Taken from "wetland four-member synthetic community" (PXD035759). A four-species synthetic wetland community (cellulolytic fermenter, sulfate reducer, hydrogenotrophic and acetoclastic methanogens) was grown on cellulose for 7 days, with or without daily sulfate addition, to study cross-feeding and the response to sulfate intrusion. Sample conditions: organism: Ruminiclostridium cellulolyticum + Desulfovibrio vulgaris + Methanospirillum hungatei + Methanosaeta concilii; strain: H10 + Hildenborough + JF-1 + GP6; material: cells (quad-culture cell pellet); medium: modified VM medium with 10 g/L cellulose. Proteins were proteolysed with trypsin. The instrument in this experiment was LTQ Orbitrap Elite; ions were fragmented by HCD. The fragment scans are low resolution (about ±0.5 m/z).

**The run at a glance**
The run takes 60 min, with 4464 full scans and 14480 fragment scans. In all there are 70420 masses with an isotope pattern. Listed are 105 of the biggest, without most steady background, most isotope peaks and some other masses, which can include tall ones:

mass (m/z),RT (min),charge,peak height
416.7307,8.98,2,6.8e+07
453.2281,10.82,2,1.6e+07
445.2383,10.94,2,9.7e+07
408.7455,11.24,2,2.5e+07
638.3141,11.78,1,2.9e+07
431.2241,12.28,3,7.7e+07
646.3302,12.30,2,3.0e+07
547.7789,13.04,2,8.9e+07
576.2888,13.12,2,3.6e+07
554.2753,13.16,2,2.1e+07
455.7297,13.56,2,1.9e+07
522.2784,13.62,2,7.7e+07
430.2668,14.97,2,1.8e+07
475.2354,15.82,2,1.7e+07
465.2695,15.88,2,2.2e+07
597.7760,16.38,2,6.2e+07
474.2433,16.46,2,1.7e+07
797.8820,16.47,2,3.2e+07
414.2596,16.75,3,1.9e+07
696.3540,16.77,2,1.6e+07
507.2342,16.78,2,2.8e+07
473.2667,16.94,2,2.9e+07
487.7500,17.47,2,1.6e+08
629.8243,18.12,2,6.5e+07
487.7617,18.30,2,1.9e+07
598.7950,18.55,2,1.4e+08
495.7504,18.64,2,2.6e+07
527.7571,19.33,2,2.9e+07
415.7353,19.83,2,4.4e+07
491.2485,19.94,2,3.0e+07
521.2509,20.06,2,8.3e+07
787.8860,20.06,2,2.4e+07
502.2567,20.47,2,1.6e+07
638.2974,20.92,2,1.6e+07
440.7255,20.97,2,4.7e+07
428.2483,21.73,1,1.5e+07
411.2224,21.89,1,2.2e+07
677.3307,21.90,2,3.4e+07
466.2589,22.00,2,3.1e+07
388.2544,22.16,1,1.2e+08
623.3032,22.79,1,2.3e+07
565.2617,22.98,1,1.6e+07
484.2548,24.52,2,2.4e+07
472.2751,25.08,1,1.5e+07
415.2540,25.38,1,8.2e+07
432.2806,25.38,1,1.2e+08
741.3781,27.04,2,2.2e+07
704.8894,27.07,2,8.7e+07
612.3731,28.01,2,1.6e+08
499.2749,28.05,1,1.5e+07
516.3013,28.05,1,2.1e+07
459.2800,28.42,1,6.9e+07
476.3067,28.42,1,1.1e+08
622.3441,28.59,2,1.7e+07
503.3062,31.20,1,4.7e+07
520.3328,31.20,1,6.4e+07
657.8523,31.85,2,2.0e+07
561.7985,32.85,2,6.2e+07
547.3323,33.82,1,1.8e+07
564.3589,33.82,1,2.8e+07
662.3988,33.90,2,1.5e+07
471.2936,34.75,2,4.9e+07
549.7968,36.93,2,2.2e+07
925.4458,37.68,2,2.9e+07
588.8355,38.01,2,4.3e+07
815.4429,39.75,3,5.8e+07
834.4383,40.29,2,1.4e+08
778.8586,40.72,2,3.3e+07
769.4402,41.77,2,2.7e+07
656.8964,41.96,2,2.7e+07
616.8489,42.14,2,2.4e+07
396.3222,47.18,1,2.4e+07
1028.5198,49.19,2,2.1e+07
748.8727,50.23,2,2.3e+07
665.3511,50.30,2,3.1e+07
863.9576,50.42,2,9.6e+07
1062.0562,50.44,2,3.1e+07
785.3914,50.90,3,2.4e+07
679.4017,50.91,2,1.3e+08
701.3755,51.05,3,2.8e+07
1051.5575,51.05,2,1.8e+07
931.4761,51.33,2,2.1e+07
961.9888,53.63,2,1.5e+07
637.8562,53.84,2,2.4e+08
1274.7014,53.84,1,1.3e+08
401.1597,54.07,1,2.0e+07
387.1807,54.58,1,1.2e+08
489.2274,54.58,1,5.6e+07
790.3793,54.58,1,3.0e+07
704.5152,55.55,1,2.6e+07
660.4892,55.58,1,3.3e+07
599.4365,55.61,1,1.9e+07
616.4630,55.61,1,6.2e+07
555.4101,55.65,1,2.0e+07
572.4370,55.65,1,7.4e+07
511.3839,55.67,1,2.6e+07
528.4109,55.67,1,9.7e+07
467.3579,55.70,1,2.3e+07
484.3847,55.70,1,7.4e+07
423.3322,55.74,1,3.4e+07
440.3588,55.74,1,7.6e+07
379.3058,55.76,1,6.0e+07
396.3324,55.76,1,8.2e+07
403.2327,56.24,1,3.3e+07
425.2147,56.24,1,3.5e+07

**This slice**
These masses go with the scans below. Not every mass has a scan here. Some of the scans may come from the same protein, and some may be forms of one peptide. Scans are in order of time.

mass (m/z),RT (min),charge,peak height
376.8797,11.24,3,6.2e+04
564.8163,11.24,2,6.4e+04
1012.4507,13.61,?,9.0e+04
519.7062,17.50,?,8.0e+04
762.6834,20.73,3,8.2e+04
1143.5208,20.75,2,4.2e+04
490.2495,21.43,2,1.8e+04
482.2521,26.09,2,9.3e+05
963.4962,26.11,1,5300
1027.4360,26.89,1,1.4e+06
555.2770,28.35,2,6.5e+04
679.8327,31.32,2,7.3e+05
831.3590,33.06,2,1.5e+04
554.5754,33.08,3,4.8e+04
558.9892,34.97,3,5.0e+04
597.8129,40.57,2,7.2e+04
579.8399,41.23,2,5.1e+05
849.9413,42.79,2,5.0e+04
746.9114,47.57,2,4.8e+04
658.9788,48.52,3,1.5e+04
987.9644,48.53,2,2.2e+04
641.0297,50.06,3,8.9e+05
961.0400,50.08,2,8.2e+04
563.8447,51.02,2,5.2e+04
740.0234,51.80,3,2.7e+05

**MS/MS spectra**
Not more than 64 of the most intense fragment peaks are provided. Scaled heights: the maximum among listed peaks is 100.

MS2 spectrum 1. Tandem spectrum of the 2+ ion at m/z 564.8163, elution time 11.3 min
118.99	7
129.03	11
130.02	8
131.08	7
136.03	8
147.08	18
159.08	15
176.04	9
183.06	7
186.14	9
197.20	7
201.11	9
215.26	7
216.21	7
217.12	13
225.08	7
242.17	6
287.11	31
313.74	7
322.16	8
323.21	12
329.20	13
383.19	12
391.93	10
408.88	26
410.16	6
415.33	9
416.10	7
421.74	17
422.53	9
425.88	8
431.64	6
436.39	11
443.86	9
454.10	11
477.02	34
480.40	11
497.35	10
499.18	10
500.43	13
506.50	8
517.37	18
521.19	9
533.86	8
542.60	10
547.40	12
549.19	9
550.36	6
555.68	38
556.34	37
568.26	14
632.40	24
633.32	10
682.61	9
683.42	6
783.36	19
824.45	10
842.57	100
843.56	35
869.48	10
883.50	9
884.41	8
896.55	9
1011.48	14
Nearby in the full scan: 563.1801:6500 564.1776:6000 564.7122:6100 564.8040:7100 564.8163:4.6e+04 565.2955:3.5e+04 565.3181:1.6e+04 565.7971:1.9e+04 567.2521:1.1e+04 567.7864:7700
Ions assigned: 129.03: y1-H2O+ | 147.08: y1+ | 159.08: b2+ | 287.11: b3+ | 421.74: y7++ | 477.02: y8-H2O++ | 497.35: b5+ | 517.37: y4+ | 555.68: p-H2O++ | 632.40: y5+ | 633.32: y5+ 13C | 842.57: y7+ | 843.56: y7+ 13C
Sequence: TGQPLDKIEK (confidence 98%)

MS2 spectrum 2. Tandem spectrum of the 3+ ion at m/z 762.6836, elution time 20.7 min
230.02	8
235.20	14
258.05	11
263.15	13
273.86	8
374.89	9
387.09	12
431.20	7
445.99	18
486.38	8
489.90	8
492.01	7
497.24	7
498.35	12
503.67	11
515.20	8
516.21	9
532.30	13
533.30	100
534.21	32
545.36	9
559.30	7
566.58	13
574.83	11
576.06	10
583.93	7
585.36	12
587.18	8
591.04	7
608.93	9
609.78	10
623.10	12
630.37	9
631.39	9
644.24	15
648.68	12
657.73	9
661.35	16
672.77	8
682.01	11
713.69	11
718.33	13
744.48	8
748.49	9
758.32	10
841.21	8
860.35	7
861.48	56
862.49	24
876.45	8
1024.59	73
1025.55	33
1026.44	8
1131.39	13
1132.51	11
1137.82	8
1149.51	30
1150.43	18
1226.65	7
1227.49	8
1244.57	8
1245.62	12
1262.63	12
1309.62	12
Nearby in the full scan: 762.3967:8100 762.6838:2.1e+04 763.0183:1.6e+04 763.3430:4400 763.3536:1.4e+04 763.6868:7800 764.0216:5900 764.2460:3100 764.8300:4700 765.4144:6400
Ions assigned: 374.89: b7++ | 431.20: y8++ | 516.21: b5-NH3+ or y5-NH3+ | 533.30: y5+ or b5+ | 630.37: b6-NH3+ | 661.35: y6+ | 713.69: b13++ | 744.48: y7-H2O+ | 748.49: b7+ | 861.48: y8+ | 862.49: y8+ 13C | 876.45: b8+ | 1024.59: y9+ | 1025.55: y9+ 13C | 1149.51: b11+ | 1150.43: b11+ 13C | 1244.57: b12-H2O+ | 1262.63: b12+ | 1309.62: y12+
Sequence: STQESNTQTGDIYVTQPSSDK (confidence 90%)

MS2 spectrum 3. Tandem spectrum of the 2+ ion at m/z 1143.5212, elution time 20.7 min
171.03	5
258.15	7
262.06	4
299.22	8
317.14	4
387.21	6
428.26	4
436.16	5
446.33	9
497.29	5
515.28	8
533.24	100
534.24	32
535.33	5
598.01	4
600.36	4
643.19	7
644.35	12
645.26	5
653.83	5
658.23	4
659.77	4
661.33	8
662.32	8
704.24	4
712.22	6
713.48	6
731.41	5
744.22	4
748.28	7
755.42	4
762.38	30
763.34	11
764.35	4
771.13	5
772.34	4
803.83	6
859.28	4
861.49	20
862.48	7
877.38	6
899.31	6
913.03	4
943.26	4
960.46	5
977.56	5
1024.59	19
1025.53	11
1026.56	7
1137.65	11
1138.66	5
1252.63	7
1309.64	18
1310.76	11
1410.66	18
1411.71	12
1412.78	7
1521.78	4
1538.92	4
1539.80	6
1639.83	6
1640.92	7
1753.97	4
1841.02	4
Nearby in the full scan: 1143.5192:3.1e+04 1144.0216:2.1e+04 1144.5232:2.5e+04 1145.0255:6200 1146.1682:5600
Same neutral mass as scan 2, at another charge and at about the same time. Shared peaks include scan 2's b7+, y6+, y8+, y9+ and y12+.
Ions assigned: 171.03: b2-H2O+ | 262.06: y2+ | 299.22: b3-H2O+ | 317.14: b3+ | 428.26: b4-H2O+ | 436.16: y4+ | 446.33: b4+ | 515.28: y5-H2O+ or b5-H2O+ | 533.24: y5+ or b5+ | 644.35: y6-NH3+ | 645.26: y6-NH3+ 13C | 661.33: y6+ | 731.41: b7-NH3+ | 748.28: b7+ | 762.38: y7+ | 763.34: y7+ 13C | 859.28: b8-NH3+ | 861.49: y8+ | 862.48: y8+ 13C | 960.46: b9-NH3+ | 977.56: b9+ | 1024.59: y9+ | 1025.53: y9+ 13C | 1137.65: y10+ | 1138.66: y10+ 13C | 1252.63: y11+ | 1309.64: y12+ | 1310.76: y12+ 13C | 1410.66: y13+ | 1411.71: y13+ 13C | 1521.78: y14-NH3+ | 1639.83: y15+ | 1841.02: y17+
Sequence: STQESNTQTGDIYVTQPSSDK (confidence 99%)

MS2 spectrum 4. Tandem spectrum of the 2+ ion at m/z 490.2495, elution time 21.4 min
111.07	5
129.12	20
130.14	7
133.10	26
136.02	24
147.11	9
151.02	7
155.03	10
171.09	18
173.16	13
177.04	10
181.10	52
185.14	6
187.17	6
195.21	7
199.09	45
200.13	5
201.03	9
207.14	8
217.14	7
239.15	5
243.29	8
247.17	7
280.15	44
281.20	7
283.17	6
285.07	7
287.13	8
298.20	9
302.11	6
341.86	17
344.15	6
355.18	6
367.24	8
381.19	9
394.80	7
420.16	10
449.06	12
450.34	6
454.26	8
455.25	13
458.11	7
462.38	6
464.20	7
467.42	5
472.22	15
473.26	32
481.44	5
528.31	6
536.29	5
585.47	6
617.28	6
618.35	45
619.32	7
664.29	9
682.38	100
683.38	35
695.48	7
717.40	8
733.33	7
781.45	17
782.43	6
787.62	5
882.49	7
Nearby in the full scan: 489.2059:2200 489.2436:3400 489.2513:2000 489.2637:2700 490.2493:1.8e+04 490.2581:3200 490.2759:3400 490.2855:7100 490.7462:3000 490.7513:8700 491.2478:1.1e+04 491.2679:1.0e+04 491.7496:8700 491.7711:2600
Ions assigned: 129.12: y1-H2O+ | 147.11: y1+ | 171.09: a2+ | 181.10: b2-H2O+ | 199.09: b2+ | 217.14: y2-NH3+ | 280.15: b3-H2O+ | 298.20: b3+ | 341.86: y6++ | 367.24: a4+ | 381.19: y3+ | 481.44: p-H2O++ | 528.31: y4+ | 664.29: y6-H2O+ | 682.38: y6+ | 683.38: y6+ 13C | 781.45: y7+ | 782.43: y7+ 13C | 882.49: y8+
Sequence: PTVPGFM[Oxidation]SK (confidence 99%)

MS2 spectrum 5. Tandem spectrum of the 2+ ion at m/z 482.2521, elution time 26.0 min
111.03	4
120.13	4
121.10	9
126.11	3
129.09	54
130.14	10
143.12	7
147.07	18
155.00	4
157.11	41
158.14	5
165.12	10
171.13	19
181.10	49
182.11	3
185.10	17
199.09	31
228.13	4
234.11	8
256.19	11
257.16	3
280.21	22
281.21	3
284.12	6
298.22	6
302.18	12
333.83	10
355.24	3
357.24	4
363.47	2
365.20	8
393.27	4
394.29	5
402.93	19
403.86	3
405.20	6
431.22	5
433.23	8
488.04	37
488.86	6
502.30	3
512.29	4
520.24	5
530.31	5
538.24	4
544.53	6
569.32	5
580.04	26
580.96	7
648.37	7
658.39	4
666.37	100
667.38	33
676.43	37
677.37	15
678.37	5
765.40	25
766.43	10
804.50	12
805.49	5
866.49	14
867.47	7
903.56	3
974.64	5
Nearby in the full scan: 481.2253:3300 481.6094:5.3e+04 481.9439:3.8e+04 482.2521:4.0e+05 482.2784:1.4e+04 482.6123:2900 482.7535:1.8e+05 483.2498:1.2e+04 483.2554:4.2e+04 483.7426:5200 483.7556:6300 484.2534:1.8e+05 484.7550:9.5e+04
Compared with scan 4, the neutral mass is about 15.99 Da lighter. Recurring here: that scan's b2+, b3+ and y1+. Moved by the same mass, divided by the ion's charge: scan 4's y3+ to 365.20, y4+ to 512.29, y6+ to 666.37, y6++ to 333.83, y7+ to 765.40.
Ions assigned: 120.13: imm. F | 129.09: y1-H2O+ | 147.07: y1+ | 171.13: a2+ | 181.10: b2-H2O+ | 199.09: b2+ | 234.11: y2+ | 280.21: b3-H2O+ | 298.22: b3+ | 333.83: y6++ | 365.20: y3+ | 512.29: y4+ | 569.32: y5+ | 648.37: y6-H2O+ | 666.37: y6+ | 667.38: y6+ 13C | 765.40: y7+ | 766.43: y7+ 13C | 866.49: y8+ | 867.47: y8+ 13C
Sequence: PTVPGFMSK (confidence 99%)

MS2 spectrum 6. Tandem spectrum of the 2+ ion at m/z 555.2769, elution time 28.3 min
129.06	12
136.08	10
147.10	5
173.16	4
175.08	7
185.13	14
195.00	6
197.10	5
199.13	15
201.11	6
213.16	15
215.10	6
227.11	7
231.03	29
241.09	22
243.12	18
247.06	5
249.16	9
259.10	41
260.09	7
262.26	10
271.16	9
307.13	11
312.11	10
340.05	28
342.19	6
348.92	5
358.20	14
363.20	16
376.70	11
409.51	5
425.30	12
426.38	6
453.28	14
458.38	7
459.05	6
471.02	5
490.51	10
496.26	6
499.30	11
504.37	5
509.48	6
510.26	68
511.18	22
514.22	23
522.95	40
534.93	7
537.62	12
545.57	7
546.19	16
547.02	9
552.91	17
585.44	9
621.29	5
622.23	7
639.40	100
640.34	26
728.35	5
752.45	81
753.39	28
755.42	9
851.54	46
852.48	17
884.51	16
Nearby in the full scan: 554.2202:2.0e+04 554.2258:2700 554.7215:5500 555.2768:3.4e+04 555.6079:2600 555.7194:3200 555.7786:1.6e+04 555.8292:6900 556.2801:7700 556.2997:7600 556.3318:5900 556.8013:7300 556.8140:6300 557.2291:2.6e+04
Ions assigned: 175.08: y1+ | 241.09: b2-H2O+ | 259.10: b2+ | 262.26: y2+ | 358.20: b3+ | 363.20: y3+ | 376.70: y6++ | 453.28: b4-H2O+ | 510.26: y4+ | 511.18: y4+ 13C | 546.19: p-H2O++ | 621.29: y5-H2O+ | 622.23: y5-NH3+ | 639.40: y5+ | 640.34: y5+ 13C | 752.45: y6+ | 753.39: y6+ 13C | 851.54: y7+ | 852.48: y7+ 13C
Sequence: EEVLEFTSR (confidence 99%)

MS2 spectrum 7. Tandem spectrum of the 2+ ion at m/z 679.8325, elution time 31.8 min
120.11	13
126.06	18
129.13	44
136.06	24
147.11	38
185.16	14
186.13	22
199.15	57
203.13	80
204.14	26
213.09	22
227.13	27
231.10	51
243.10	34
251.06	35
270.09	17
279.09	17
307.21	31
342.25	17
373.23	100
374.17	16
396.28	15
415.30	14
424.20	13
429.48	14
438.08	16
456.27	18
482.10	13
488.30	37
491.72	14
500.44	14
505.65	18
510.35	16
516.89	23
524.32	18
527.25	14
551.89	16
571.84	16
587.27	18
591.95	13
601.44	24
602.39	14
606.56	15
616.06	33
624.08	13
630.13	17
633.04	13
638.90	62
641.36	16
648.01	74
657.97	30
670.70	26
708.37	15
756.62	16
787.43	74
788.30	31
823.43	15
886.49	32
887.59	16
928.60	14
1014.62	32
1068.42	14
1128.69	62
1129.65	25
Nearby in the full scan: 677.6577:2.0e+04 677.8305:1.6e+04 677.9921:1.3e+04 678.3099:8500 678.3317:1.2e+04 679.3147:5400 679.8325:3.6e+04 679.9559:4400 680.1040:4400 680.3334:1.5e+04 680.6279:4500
Ions assigned: 129.13: y1-H2O+ | 147.11: y1+ | 203.13: a2+ | 213.09: b2-H2O+ | 231.10: b2+ | 373.23: y3+ | 456.27: b5-NH3+ | 488.30: y4+ | 601.44: y5+ | 787.43: y6+ | 788.30: y6+ 13C | 886.49: y7+ | 887.59: y7+ 13C | 1014.62: y9+ | 1128.69: y10+ | 1129.65: y10+ 13C
Sequence: TENGAVWLDPEK (confidence 99%)

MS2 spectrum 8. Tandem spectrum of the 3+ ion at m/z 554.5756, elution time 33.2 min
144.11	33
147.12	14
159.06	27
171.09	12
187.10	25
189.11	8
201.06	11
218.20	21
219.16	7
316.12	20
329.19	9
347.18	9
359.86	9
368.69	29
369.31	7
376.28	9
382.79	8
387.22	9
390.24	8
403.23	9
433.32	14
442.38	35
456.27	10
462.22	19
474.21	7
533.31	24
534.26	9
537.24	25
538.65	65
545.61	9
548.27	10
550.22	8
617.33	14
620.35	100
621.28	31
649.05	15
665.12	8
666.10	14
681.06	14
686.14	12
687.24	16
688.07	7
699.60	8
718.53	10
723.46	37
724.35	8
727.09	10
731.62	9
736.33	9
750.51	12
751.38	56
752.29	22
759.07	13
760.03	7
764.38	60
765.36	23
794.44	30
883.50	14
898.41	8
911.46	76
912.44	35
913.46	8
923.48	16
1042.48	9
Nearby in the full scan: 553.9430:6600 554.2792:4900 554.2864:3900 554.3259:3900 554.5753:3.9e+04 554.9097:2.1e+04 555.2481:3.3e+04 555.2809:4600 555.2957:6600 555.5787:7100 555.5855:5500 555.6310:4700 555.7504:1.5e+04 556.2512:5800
Ions assigned: 147.12: y1+ | 189.11: a2+ | 218.20: y2+ | 329.19: y3-H2O+ or b3-NH3+ | 347.18: y3+ | 376.28: y7++ | 382.79: b6++ | 456.27: b7++ | 462.22: y4+ | 474.21: a4+ | 533.31: y5+ | 534.26: y5+ 13C | 617.33: b5+ | 620.35: y6+ | 621.28: y6+ 13C | 723.46: y12++ | 736.33: a6+ | 751.38: y7+ | 752.29: y7+ 13C | 764.38: b6+ | 765.36: b6+ 13C | 898.41: y8+ | 911.46: b7+ | 912.44: b7+ 13C | 1042.48: b8+
Sequence: DTERDFFMSADEAK (confidence 99%)

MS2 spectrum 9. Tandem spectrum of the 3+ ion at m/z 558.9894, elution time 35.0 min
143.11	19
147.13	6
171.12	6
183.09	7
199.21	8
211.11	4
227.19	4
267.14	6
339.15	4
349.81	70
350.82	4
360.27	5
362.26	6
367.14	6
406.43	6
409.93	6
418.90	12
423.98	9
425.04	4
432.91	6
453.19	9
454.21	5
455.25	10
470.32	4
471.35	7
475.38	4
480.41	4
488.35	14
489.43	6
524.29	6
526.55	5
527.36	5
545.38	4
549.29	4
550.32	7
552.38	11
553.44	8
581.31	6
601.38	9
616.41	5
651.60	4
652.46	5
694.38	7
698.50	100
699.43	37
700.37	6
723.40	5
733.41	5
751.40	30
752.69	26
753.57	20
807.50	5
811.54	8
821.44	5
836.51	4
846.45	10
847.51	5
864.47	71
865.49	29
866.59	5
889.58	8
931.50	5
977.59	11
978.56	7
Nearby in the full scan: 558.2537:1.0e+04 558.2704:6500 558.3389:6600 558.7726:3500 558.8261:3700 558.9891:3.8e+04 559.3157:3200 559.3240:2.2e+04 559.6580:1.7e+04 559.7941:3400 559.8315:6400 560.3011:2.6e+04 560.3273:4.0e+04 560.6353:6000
Ions assigned: 143.11: a2+ | 147.13: y1+ | 171.12: b2+ | 349.81: y6++ | 360.27: y3+ | 423.98: b9-H2O++ | 432.91: b9++ | 470.32: y4-H2O+ | 488.35: y4+ | 601.38: y5+ | 652.46: b7+ | 698.50: y6+ | 699.43: y6+ 13C | 733.41: b8-H2O+ | 751.40: b8+ | 811.54: y7+ | 846.45: b9-H2O+ | 847.51: b9-H2O+ 13C | 864.47: b9+ | 865.49: b9+ 13C | 977.59: b10+ | 978.56: b10+ 13C
Sequence: GLTGEHGVIIPIQNVK (confidence 99%)

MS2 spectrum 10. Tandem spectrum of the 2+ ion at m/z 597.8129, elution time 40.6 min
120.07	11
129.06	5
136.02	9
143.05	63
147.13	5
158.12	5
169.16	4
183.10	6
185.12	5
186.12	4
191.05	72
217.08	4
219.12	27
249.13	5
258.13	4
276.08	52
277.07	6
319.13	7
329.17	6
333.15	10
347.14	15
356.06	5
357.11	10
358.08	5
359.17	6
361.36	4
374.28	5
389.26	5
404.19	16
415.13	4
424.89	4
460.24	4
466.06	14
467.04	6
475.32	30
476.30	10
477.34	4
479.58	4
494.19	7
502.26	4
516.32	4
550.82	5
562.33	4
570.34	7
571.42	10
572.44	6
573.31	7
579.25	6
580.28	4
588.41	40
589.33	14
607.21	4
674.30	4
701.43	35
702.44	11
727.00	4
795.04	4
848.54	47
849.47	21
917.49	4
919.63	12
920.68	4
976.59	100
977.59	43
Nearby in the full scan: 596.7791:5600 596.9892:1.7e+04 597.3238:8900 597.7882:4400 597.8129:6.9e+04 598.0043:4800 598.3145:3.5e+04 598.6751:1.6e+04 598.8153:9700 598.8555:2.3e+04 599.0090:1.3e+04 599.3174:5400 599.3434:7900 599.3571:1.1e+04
Ions assigned: 120.07: imm. F | 129.06: y1-H2O+ | 147.13: y1+ | 191.05: a2+ | 219.12: b2+ | 276.08: b3+ or y2+ | 319.13: a4+ | 329.17: b4-H2O+ | 333.15: y3+ | 347.14: b4+ | 404.19: y4+ | 424.89: y8++ | 475.32: y5+ | 494.19: b5+ | 570.34: y6-H2O+ | 571.42: y6-NH3+ | 588.41: y6+ | 607.21: b6+ | 701.43: y7+ | 848.54: y8+ | 849.47: y8+ 13C | 919.63: y9+ | 920.68: y9+ 13C | 976.59: y10+ | 977.59: y10+ 13C
Sequence: SMGAFLLAAGEK (confidence 98%)

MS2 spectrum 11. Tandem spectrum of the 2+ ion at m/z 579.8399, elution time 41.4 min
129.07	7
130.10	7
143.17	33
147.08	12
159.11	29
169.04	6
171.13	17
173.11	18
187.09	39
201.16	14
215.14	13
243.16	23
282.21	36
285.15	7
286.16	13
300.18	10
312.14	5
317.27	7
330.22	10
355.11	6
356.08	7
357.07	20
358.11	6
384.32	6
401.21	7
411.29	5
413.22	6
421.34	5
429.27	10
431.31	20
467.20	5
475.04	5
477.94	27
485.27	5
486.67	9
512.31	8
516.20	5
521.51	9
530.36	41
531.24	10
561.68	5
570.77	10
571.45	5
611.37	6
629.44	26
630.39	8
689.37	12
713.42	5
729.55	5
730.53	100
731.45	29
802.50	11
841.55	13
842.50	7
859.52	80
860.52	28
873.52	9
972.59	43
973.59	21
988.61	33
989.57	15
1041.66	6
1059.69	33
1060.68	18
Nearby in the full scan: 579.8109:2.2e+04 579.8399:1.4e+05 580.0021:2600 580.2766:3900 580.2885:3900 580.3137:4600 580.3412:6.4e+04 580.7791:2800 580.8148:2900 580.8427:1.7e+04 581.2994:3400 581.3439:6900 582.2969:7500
Ions assigned: 129.07: y1-H2O+ | 147.08: y1+ | 159.11: a2+ | 169.04: b2-H2O+ | 187.09: b2+ | 282.21: b3-H2O+ | 300.18: b3+ | 317.27: y3+ | 401.21: a4+ | 411.29: b4-H2O+ | 413.22: y4-H2O+ | 421.34: y8-H2O++ | 429.27: b4+ | 431.31: y4+ | 477.94: y9-H2O++ | 512.31: b5-H2O+ | 521.51: y10-H2O++ | 530.36: y5+ or b5+ | 570.77: p-H2O++ | 611.37: b6-H2O+ | 629.44: y6+ | 630.39: y6+ 13C | 713.42: y7-NH3+ | 730.53: y7+ | 731.45: y7+ 13C | 841.55: y8-H2O+ | 859.52: y8+ | 860.52: y8+ 13C | 972.59: y9+ | 973.59: y9+ 13C | 1041.66: y10-H2O+ | 1059.69: y10+ | 1060.68: y10+ 13C
Sequence: VSLETVVNAVK (confidence 99%)

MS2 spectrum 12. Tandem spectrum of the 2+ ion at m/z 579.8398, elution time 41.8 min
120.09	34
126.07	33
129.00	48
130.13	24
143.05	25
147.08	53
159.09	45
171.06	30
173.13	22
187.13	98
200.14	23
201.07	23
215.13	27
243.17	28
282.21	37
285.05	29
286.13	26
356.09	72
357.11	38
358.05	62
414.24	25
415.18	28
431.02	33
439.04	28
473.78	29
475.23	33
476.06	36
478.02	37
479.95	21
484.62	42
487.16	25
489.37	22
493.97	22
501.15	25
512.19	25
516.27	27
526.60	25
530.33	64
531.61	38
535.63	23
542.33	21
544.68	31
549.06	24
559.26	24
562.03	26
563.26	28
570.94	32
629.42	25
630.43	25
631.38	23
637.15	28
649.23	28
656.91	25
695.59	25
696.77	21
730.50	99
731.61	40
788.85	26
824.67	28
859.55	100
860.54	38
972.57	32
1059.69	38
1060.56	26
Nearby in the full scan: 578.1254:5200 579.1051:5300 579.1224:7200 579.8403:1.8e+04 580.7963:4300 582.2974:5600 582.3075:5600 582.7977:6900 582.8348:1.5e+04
The same precursor as scan 11 and at about the same time. Shared peaks include that scan's b2+, y1+, y7+, y8+, y9+ and y10+.
Ions assigned: 147.08: y1+ | 159.09: a2+ | 187.13: b2+ | 282.21: b3-H2O+ | 414.24: y4-NH3+ | 512.19: b5-H2O+ | 530.33: y5+ or b5+ | 570.94: p-H2O++ | 629.42: y6+ or b6+ | 730.50: y7+ | 731.61: y7+ 13C | 859.55: y8+ | 860.54: y8+ 13C | 972.57: y9+ | 1059.69: y10+ | 1060.56: y10+ 13C
Sequence: VSLETVVNAVK (confidence 99%)

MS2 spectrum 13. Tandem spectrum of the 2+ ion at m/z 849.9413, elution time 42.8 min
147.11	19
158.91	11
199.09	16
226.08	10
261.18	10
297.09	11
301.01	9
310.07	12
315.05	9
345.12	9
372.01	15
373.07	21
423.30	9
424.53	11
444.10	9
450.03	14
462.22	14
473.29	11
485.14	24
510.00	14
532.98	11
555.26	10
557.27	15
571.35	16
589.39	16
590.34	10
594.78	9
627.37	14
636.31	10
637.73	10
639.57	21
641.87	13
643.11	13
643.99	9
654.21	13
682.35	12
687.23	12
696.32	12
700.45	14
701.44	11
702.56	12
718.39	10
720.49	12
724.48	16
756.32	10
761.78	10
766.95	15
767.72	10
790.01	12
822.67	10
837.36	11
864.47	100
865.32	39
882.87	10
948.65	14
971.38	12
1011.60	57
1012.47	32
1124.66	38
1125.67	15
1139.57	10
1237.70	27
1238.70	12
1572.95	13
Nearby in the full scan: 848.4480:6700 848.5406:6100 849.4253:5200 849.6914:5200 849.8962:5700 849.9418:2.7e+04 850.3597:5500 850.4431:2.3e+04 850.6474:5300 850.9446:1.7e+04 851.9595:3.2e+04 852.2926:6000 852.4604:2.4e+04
Ions assigned: 147.11: y1+ | 297.09: b3-H2O+ | 310.07: y2+ | 315.05: b3+ | 423.30: y3+ | 462.22: b4+ | 557.27: b5-H2O+ | 864.47: y7+ | 865.32: y7+ 13C | 1011.60: y8+ | 1012.47: y8+ 13C | 1124.66: y9+ | 1125.67: y9+ 13C | 1237.70: y10+ | 1238.70: y10+ 13C
Sequence: VSQM[Oxidation]LLFPQSELYK (confidence 99%)

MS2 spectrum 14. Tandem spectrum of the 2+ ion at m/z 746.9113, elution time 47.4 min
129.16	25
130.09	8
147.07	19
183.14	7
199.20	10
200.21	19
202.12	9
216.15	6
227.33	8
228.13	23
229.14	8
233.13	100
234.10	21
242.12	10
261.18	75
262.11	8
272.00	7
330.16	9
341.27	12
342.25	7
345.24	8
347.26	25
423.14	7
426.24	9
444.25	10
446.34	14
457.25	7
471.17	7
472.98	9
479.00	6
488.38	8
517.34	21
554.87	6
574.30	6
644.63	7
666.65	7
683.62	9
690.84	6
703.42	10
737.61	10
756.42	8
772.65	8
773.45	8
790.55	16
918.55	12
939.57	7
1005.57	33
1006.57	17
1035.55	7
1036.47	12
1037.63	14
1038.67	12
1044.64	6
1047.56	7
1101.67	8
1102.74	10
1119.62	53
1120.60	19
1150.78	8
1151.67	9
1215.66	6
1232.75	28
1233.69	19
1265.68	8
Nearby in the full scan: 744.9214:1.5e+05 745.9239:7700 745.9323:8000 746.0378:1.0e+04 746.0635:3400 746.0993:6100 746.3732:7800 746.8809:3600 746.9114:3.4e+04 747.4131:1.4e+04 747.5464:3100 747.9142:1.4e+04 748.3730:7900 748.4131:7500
Ions assigned: 129.16: y1-H2O+ | 147.07: y1+ | 216.15: y2-H2O+ | 233.13: a2+ | 261.18: b2+ | 330.16: y3-NH3+ | 347.26: y3+ | 446.34: y4+ | 471.17: b4-NH3+ | 488.38: b4+ | 517.34: y5+ | 703.42: y6+ or b6+ | 790.55: y7+ | 918.55: y8+ | 1005.57: y9+ | 1006.57: y9+ 13C | 1047.56: b9+ | 1101.67: y10-H2O+ | 1119.62: y10+ | 1120.60: y10+ 13C | 1215.66: y11-NH3+ | 1232.75: y11+ | 1233.69: y11+ 13C
Sequence: IFINSQSWAVLSK (confidence 99%)

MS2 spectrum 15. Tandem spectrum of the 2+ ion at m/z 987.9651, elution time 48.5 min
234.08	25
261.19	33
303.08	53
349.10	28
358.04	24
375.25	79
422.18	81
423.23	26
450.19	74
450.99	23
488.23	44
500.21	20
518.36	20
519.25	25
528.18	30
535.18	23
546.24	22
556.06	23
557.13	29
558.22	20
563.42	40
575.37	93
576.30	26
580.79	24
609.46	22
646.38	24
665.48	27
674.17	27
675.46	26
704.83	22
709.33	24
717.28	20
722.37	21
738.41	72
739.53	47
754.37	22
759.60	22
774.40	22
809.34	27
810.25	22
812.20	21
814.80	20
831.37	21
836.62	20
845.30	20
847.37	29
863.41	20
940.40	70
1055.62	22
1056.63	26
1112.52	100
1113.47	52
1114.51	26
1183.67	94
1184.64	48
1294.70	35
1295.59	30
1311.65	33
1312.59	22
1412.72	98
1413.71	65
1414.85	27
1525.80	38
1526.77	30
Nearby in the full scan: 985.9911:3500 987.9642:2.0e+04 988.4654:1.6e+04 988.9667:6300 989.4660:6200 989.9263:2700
Ions assigned: 261.19: y2+ | 303.08: b3+ | 375.25: y3+ | 450.19: b4+ | 488.23: y4+ | 546.24: b5-NH3+ | 563.42: b5+ | 575.37: y5+ | 576.30: y5+ 13C | 646.38: b6-H2O+ | 738.41: y6+ | 774.40: b7-H2O+ | 809.34: y7+ | 863.41: b8+ | 940.40: y8+ | 1055.62: y9+ | 1112.52: y10+ | 1113.47: y10+ 13C | 1183.67: y11+ | 1184.64: y11+ 13C | 1311.65: y12+ | 1312.59: y12+ 13C | 1412.72: y13+ | 1413.71: y13+ 13C | 1525.80: y14+ | 1526.77: y14+ 13C
Sequence: TSNFLTQAGDMAYSLNNK (confidence 99%)

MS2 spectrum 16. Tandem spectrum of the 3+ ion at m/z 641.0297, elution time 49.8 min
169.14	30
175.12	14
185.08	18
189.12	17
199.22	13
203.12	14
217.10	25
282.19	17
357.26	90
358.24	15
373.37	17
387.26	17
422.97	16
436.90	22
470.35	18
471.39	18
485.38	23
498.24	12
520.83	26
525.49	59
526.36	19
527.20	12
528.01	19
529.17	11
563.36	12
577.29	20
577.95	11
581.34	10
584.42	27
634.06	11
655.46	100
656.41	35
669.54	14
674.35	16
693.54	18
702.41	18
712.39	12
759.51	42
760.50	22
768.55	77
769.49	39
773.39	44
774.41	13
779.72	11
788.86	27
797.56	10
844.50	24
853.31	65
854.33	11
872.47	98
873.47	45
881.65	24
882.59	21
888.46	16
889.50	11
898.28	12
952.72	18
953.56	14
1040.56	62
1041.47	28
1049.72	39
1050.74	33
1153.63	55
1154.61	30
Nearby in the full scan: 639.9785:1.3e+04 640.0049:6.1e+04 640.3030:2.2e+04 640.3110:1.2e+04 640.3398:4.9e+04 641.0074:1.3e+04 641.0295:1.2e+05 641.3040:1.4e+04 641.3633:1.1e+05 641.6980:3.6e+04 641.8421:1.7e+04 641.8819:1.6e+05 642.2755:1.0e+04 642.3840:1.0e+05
Ions assigned: 189.12: a2+ | 217.10: b2+ | 357.26: y3+ | 358.24: y3+ 13C | 387.26: b7++ | 436.90: b8++ | 470.35: y4+ | 485.38: b9++ | 520.83: b10++ | 525.49: y10++ | 577.29: b11++ | 584.42: y5+ | 634.06: b12++ | 655.46: y6+ | 656.41: y6+ 13C | 669.54: b13++ | 674.35: b6+ | 702.41: y13++ | 768.55: y7+ | 769.49: y7+ 13C | 773.39: b7+ | 774.41: b7+ 13C | 788.86: y15++ | 853.31: y16++ | 872.47: b8+ | 873.47: b8+ 13C | 881.65: y8+ | 952.72: y9+ | 953.56: y9+ 13C | 1040.56: b10+ | 1041.47: b10+ 13C | 1049.72: y10+ | 1050.74: y10+ 13C | 1153.63: b11+ | 1154.61: b11+ 13C
Sequence: SEEGDRVVPALIANIPIK (confidence 99%)

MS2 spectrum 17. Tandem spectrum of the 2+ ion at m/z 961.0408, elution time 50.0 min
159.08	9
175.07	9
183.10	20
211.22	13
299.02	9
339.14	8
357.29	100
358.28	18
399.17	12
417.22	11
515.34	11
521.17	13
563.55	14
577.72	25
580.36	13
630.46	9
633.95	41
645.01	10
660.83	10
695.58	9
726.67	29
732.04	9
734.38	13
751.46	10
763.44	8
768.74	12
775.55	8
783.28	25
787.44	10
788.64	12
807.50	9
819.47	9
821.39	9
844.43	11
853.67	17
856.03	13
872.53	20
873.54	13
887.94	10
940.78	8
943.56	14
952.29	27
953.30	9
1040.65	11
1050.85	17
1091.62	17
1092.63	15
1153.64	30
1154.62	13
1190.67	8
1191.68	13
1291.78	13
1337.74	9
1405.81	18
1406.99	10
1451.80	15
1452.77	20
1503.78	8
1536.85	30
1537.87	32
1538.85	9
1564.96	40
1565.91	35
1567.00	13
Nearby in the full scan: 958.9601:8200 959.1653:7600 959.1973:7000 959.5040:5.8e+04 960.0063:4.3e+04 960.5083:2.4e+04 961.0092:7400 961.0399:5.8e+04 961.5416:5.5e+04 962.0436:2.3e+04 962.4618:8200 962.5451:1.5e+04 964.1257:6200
Same neutral mass as scan 16, in a different charge state and at about the same time. Recurring here: scan 16's b8+, b10+, b11+, b12++, y3+ and y15++.
Ions assigned: 357.29: y3+ | 358.28: y3+ 13C | 633.95: b12++ | 751.46: y7-NH3+ | 788.64: y15++ | 844.43: a8+ | 872.53: b8+ | 873.54: b8+ 13C | 952.29: p-H2O++ | 1040.65: b10+ | 1153.64: b11+ | 1154.62: b11+ 13C | 1337.74: b13+ | 1451.80: b14+ | 1536.85: a15+ | 1564.96: b15+ | 1565.91: b15+ 13C
Sequence: SEEGDRVVPALIANIPIK (confidence 99%)

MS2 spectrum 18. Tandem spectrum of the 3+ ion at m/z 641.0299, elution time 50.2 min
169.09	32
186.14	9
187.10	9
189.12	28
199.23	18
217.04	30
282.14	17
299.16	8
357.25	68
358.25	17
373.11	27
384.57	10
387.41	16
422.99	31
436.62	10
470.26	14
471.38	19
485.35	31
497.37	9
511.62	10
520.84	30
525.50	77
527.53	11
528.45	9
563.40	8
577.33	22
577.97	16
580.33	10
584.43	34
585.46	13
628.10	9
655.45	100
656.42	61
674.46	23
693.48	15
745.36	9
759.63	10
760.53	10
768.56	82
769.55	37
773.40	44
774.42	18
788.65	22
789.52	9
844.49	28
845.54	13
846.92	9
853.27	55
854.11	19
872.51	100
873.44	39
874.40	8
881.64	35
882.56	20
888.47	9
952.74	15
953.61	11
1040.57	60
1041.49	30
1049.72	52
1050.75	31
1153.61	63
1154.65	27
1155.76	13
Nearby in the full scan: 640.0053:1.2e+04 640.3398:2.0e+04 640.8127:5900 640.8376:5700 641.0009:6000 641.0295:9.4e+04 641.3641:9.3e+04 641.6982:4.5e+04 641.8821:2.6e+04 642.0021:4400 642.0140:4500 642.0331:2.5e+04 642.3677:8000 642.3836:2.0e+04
Same precursor as scan 16 and at about the same time. Recurring here: scan 16's y6+, y7+, y8+, y9+, y10+, y10++, y15++ and y16++.
Ions assigned: 189.12: a2+ | 217.04: b2+ | 357.25: y3+ | 358.25: y3+ 13C | 387.41: b7++ | 470.26: y4+ | 485.35: b9++ | 520.84: b10++ | 525.50: y10++ | 577.33: b11++ | 584.43: y5+ | 585.46: y5+ 13C | 655.45: y6+ | 674.46: b6+ | 745.36: a7+ | 768.56: y7+ | 769.55: y7+ 13C | 773.40: b7+ | 774.42: b7+ 13C | 788.65: y15++ | 853.27: y16++ | 872.51: b8+ | 873.44: b8+ 13C | 881.64: y8+ | 882.56: y8+ 13C | 952.74: y9+ | 953.61: y9+ 13C | 1040.57: b10+ | 1041.49: b10+ 13C | 1049.72: y10+ | 1050.75: y10+ 13C | 1153.61: b11+ | 1154.65: b11+ 13C
Sequence: SEEGDRVVPALIANIPIK (confidence 99%)

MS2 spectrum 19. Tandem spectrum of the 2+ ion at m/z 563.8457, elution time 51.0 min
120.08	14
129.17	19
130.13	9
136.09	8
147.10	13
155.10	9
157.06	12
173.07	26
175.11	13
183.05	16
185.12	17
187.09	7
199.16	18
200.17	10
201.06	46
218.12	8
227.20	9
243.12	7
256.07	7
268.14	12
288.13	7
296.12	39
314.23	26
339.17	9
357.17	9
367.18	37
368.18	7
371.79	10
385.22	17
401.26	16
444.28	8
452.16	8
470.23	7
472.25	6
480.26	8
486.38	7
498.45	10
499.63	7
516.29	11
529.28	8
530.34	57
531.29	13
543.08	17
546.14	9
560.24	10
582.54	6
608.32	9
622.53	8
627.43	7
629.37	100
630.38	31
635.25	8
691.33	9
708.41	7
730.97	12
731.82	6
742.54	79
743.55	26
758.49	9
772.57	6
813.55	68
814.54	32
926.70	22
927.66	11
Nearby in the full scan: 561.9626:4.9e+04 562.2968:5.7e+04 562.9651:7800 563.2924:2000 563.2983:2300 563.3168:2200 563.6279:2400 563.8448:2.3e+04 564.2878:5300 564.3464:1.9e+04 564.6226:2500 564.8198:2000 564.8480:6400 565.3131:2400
Ions assigned: 157.06: y1-H2O+ | 173.07: a2+ | 175.11: y1+ | 183.05: b2-H2O+ | 201.06: b2+ | 288.13: y2+ | 296.12: b3-H2O+ | 314.23: b3+ | 357.17: a4+ | 367.18: b4-H2O+ | 371.79: y6++ | 385.22: b4+ | 401.26: y3+ | 470.23: a5+ | 480.26: b5-H2O+ | 498.45: b5+ | 530.34: y4+ | 531.29: y4+ 13C | 629.37: y5+ | 630.38: y5+ 13C | 708.41: b7-H2O+ | 742.54: y6+ | 743.55: y6+ 13C | 813.55: y7+ | 814.54: y7+ 13C | 926.70: y8+ | 927.66: y8+ 13C
Sequence: EALALVELLR (confidence 99%)

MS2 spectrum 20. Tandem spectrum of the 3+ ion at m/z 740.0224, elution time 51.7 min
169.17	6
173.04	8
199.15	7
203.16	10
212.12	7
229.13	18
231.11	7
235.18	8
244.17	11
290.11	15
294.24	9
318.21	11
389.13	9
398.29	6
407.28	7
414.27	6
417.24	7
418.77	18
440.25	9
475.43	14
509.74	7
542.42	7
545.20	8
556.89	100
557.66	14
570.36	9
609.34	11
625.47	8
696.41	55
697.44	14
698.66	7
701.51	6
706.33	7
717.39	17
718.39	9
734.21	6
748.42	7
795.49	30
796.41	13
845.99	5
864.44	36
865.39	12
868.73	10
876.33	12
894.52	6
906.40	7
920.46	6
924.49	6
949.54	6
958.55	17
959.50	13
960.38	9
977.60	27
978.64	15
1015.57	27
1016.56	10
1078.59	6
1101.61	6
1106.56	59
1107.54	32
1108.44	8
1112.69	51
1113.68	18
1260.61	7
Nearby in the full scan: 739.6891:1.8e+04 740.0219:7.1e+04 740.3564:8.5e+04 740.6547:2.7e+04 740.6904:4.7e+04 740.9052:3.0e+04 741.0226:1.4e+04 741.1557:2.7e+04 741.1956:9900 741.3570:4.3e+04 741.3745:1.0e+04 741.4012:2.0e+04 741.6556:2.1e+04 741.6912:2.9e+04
Ions assigned: 203.16: a2+ | 231.11: b2+ | 294.24: y2+ | 398.29: y7++ | 407.28: y3+ | 556.89: y10++ | 570.36: b5+ | 609.34: y5+ | 696.41: y6+ | 697.44: y6+ 13C | 717.39: b6+ | 718.39: b6+ 13C | 734.21: p-H2O+++ | 795.49: y7+ | 796.41: y7+ 13C | 864.44: b7+ | 865.39: b7+ 13C | 906.40: b16++ | 949.54: a8+ | 958.55: y8+ | 977.60: b8+ | 978.64: b8+ 13C | 1015.57: y9+ | 1016.56: y9+ 13C | 1106.56: b9+ | 1107.54: b9+ 13C | 1112.69: y10+ | 1113.68: y10+ 13C | 1260.61: b11+
Sequence: TEAMHFFIEPGYVSSDIFK (confidence 99%)

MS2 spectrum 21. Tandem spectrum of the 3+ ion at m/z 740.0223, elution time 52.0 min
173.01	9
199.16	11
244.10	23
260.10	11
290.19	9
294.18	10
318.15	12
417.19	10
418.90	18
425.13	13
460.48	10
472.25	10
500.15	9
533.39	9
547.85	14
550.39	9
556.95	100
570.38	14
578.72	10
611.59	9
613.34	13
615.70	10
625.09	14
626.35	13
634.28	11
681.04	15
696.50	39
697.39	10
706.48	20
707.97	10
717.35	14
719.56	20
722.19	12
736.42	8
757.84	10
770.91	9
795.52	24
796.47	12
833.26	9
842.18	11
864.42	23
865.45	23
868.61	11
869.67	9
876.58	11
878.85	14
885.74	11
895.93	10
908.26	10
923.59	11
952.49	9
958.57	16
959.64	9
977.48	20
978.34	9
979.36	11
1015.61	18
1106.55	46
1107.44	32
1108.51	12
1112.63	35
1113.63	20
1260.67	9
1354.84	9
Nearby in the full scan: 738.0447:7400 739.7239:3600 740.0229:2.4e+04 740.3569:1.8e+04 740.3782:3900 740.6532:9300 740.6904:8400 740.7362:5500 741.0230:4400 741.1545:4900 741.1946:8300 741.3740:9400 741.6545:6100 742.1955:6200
Same precursor as scan 20 and at about the same time. Recurring here: that scan's b11+, y2+, y6+, y7+, y8+, y9+, y10+ and y10++.
Ions assigned: 294.18: y2+ | 556.95: y10++ | 570.38: b5+ | 696.50: y6+ | 697.39: y6+ 13C | 717.35: b6+ | 795.52: y7+ | 796.47: y7+ 13C | 864.42: b7+ | 958.57: y8+ | 959.64: y8+ 13C | 977.48: b8+ | 978.34: b8+ 13C | 1015.61: y9+ | 1106.55: b9+ | 1107.44: b9+ 13C | 1112.63: y10+ | 1113.63: y10+ 13C | 1260.67: b11+ | 1354.84: y12+
Sequence: TEAMHFFIEPGYVSSDIFK (confidence 99%)

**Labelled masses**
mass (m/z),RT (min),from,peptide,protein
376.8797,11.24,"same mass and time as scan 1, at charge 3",TGQPLDKIEK,clpP
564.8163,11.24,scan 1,TGQPLDKIEK,clpP
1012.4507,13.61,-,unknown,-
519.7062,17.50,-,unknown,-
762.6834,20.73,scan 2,STQESNTQTGDIYVTQPSSDK,Anti-sigma-W factor RsiW (B8I3Y8)
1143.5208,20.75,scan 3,STQESNTQTGDIYVTQPSSDK,Anti-sigma-W factor RsiW (B8I3Y8)
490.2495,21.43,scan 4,PTVPGFM[Oxidation]SK,Radical SAM domain protein (B8I9E8)
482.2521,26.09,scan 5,PTVPGFMSK,Radical SAM domain protein (B8I9E8)
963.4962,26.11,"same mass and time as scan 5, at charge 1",PTVPGFMSK,Radical SAM domain protein (B8I9E8)
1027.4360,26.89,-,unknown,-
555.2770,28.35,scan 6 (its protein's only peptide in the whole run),EEVLEFTSR,DNA polymerase III subunit delta' (B8I4J3) (rests on one peptide)
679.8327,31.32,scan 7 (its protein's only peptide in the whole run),TENGAVWLDPEK,tyrS (rests on one peptide)
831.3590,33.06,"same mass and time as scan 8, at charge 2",DTERDFFMSADEAK,clpP
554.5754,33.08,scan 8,DTERDFFMSADEAK,clpP
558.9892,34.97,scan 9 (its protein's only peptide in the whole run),GLTGEHGVIIPIQNVK,endopeptidase La (B8I823) (rests on one peptide)
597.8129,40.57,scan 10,SMGAFLLAAGEK,clpP
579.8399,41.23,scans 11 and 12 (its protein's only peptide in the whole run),VSLETVVNAVK,Bacterioferritin-associated ferredoxin (B8I2M7) (rests on one peptide)
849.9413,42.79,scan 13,VSQM[Oxidation]LLFPQSELYK,Radical SAM domain protein (B8I9E8)
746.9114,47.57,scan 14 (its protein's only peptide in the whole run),IFINSQSWAVLSK,Glycosyltransferase 36 (B8I1W7) (rests on one peptide)
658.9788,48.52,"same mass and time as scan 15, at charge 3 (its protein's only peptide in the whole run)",TSNFLTQAGDMAYSLNNK,Germination protein YpeB (B8I3U7) (rests on one peptide)
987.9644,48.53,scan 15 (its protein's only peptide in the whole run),TSNFLTQAGDMAYSLNNK,Germination protein YpeB (B8I3U7) (rests on one peptide)
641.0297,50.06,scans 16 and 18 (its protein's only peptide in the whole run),SEEGDRVVPALIANIPIK,minE (rests on one peptide)
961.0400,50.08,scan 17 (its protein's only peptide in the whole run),SEEGDRVVPALIANIPIK,minE (rests on one peptide)
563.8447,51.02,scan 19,EALALVELLR,Anti-sigma-W factor RsiW (B8I3Y8)
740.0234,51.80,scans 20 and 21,TEAMHFFIEPGYVSSDIFK,Radical SAM domain protein (B8I9E8)

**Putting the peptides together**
- Scans 1, 8 and 10: 3 peptides of ATP-dependent Clp protease proteolytic subunit (clpP, B8I8F5). These scans cover residues 98-109 and 158-181 of its 194 residues.
- Scans 2, 3 and 19: 2 peptides of Anti-sigma-W factor RsiW (Ccel_2076, B8I3Y8). These scans cover residues 43-52 and 156-176 of its 384 residues.
- Scans 4, 5, 13, 20 and 21: 3 peptides of Radical SAM domain protein (Ccel_1046, B8I9E8). These scans cover residues 156-164, 289-307 and 393-406 of its 490 residues.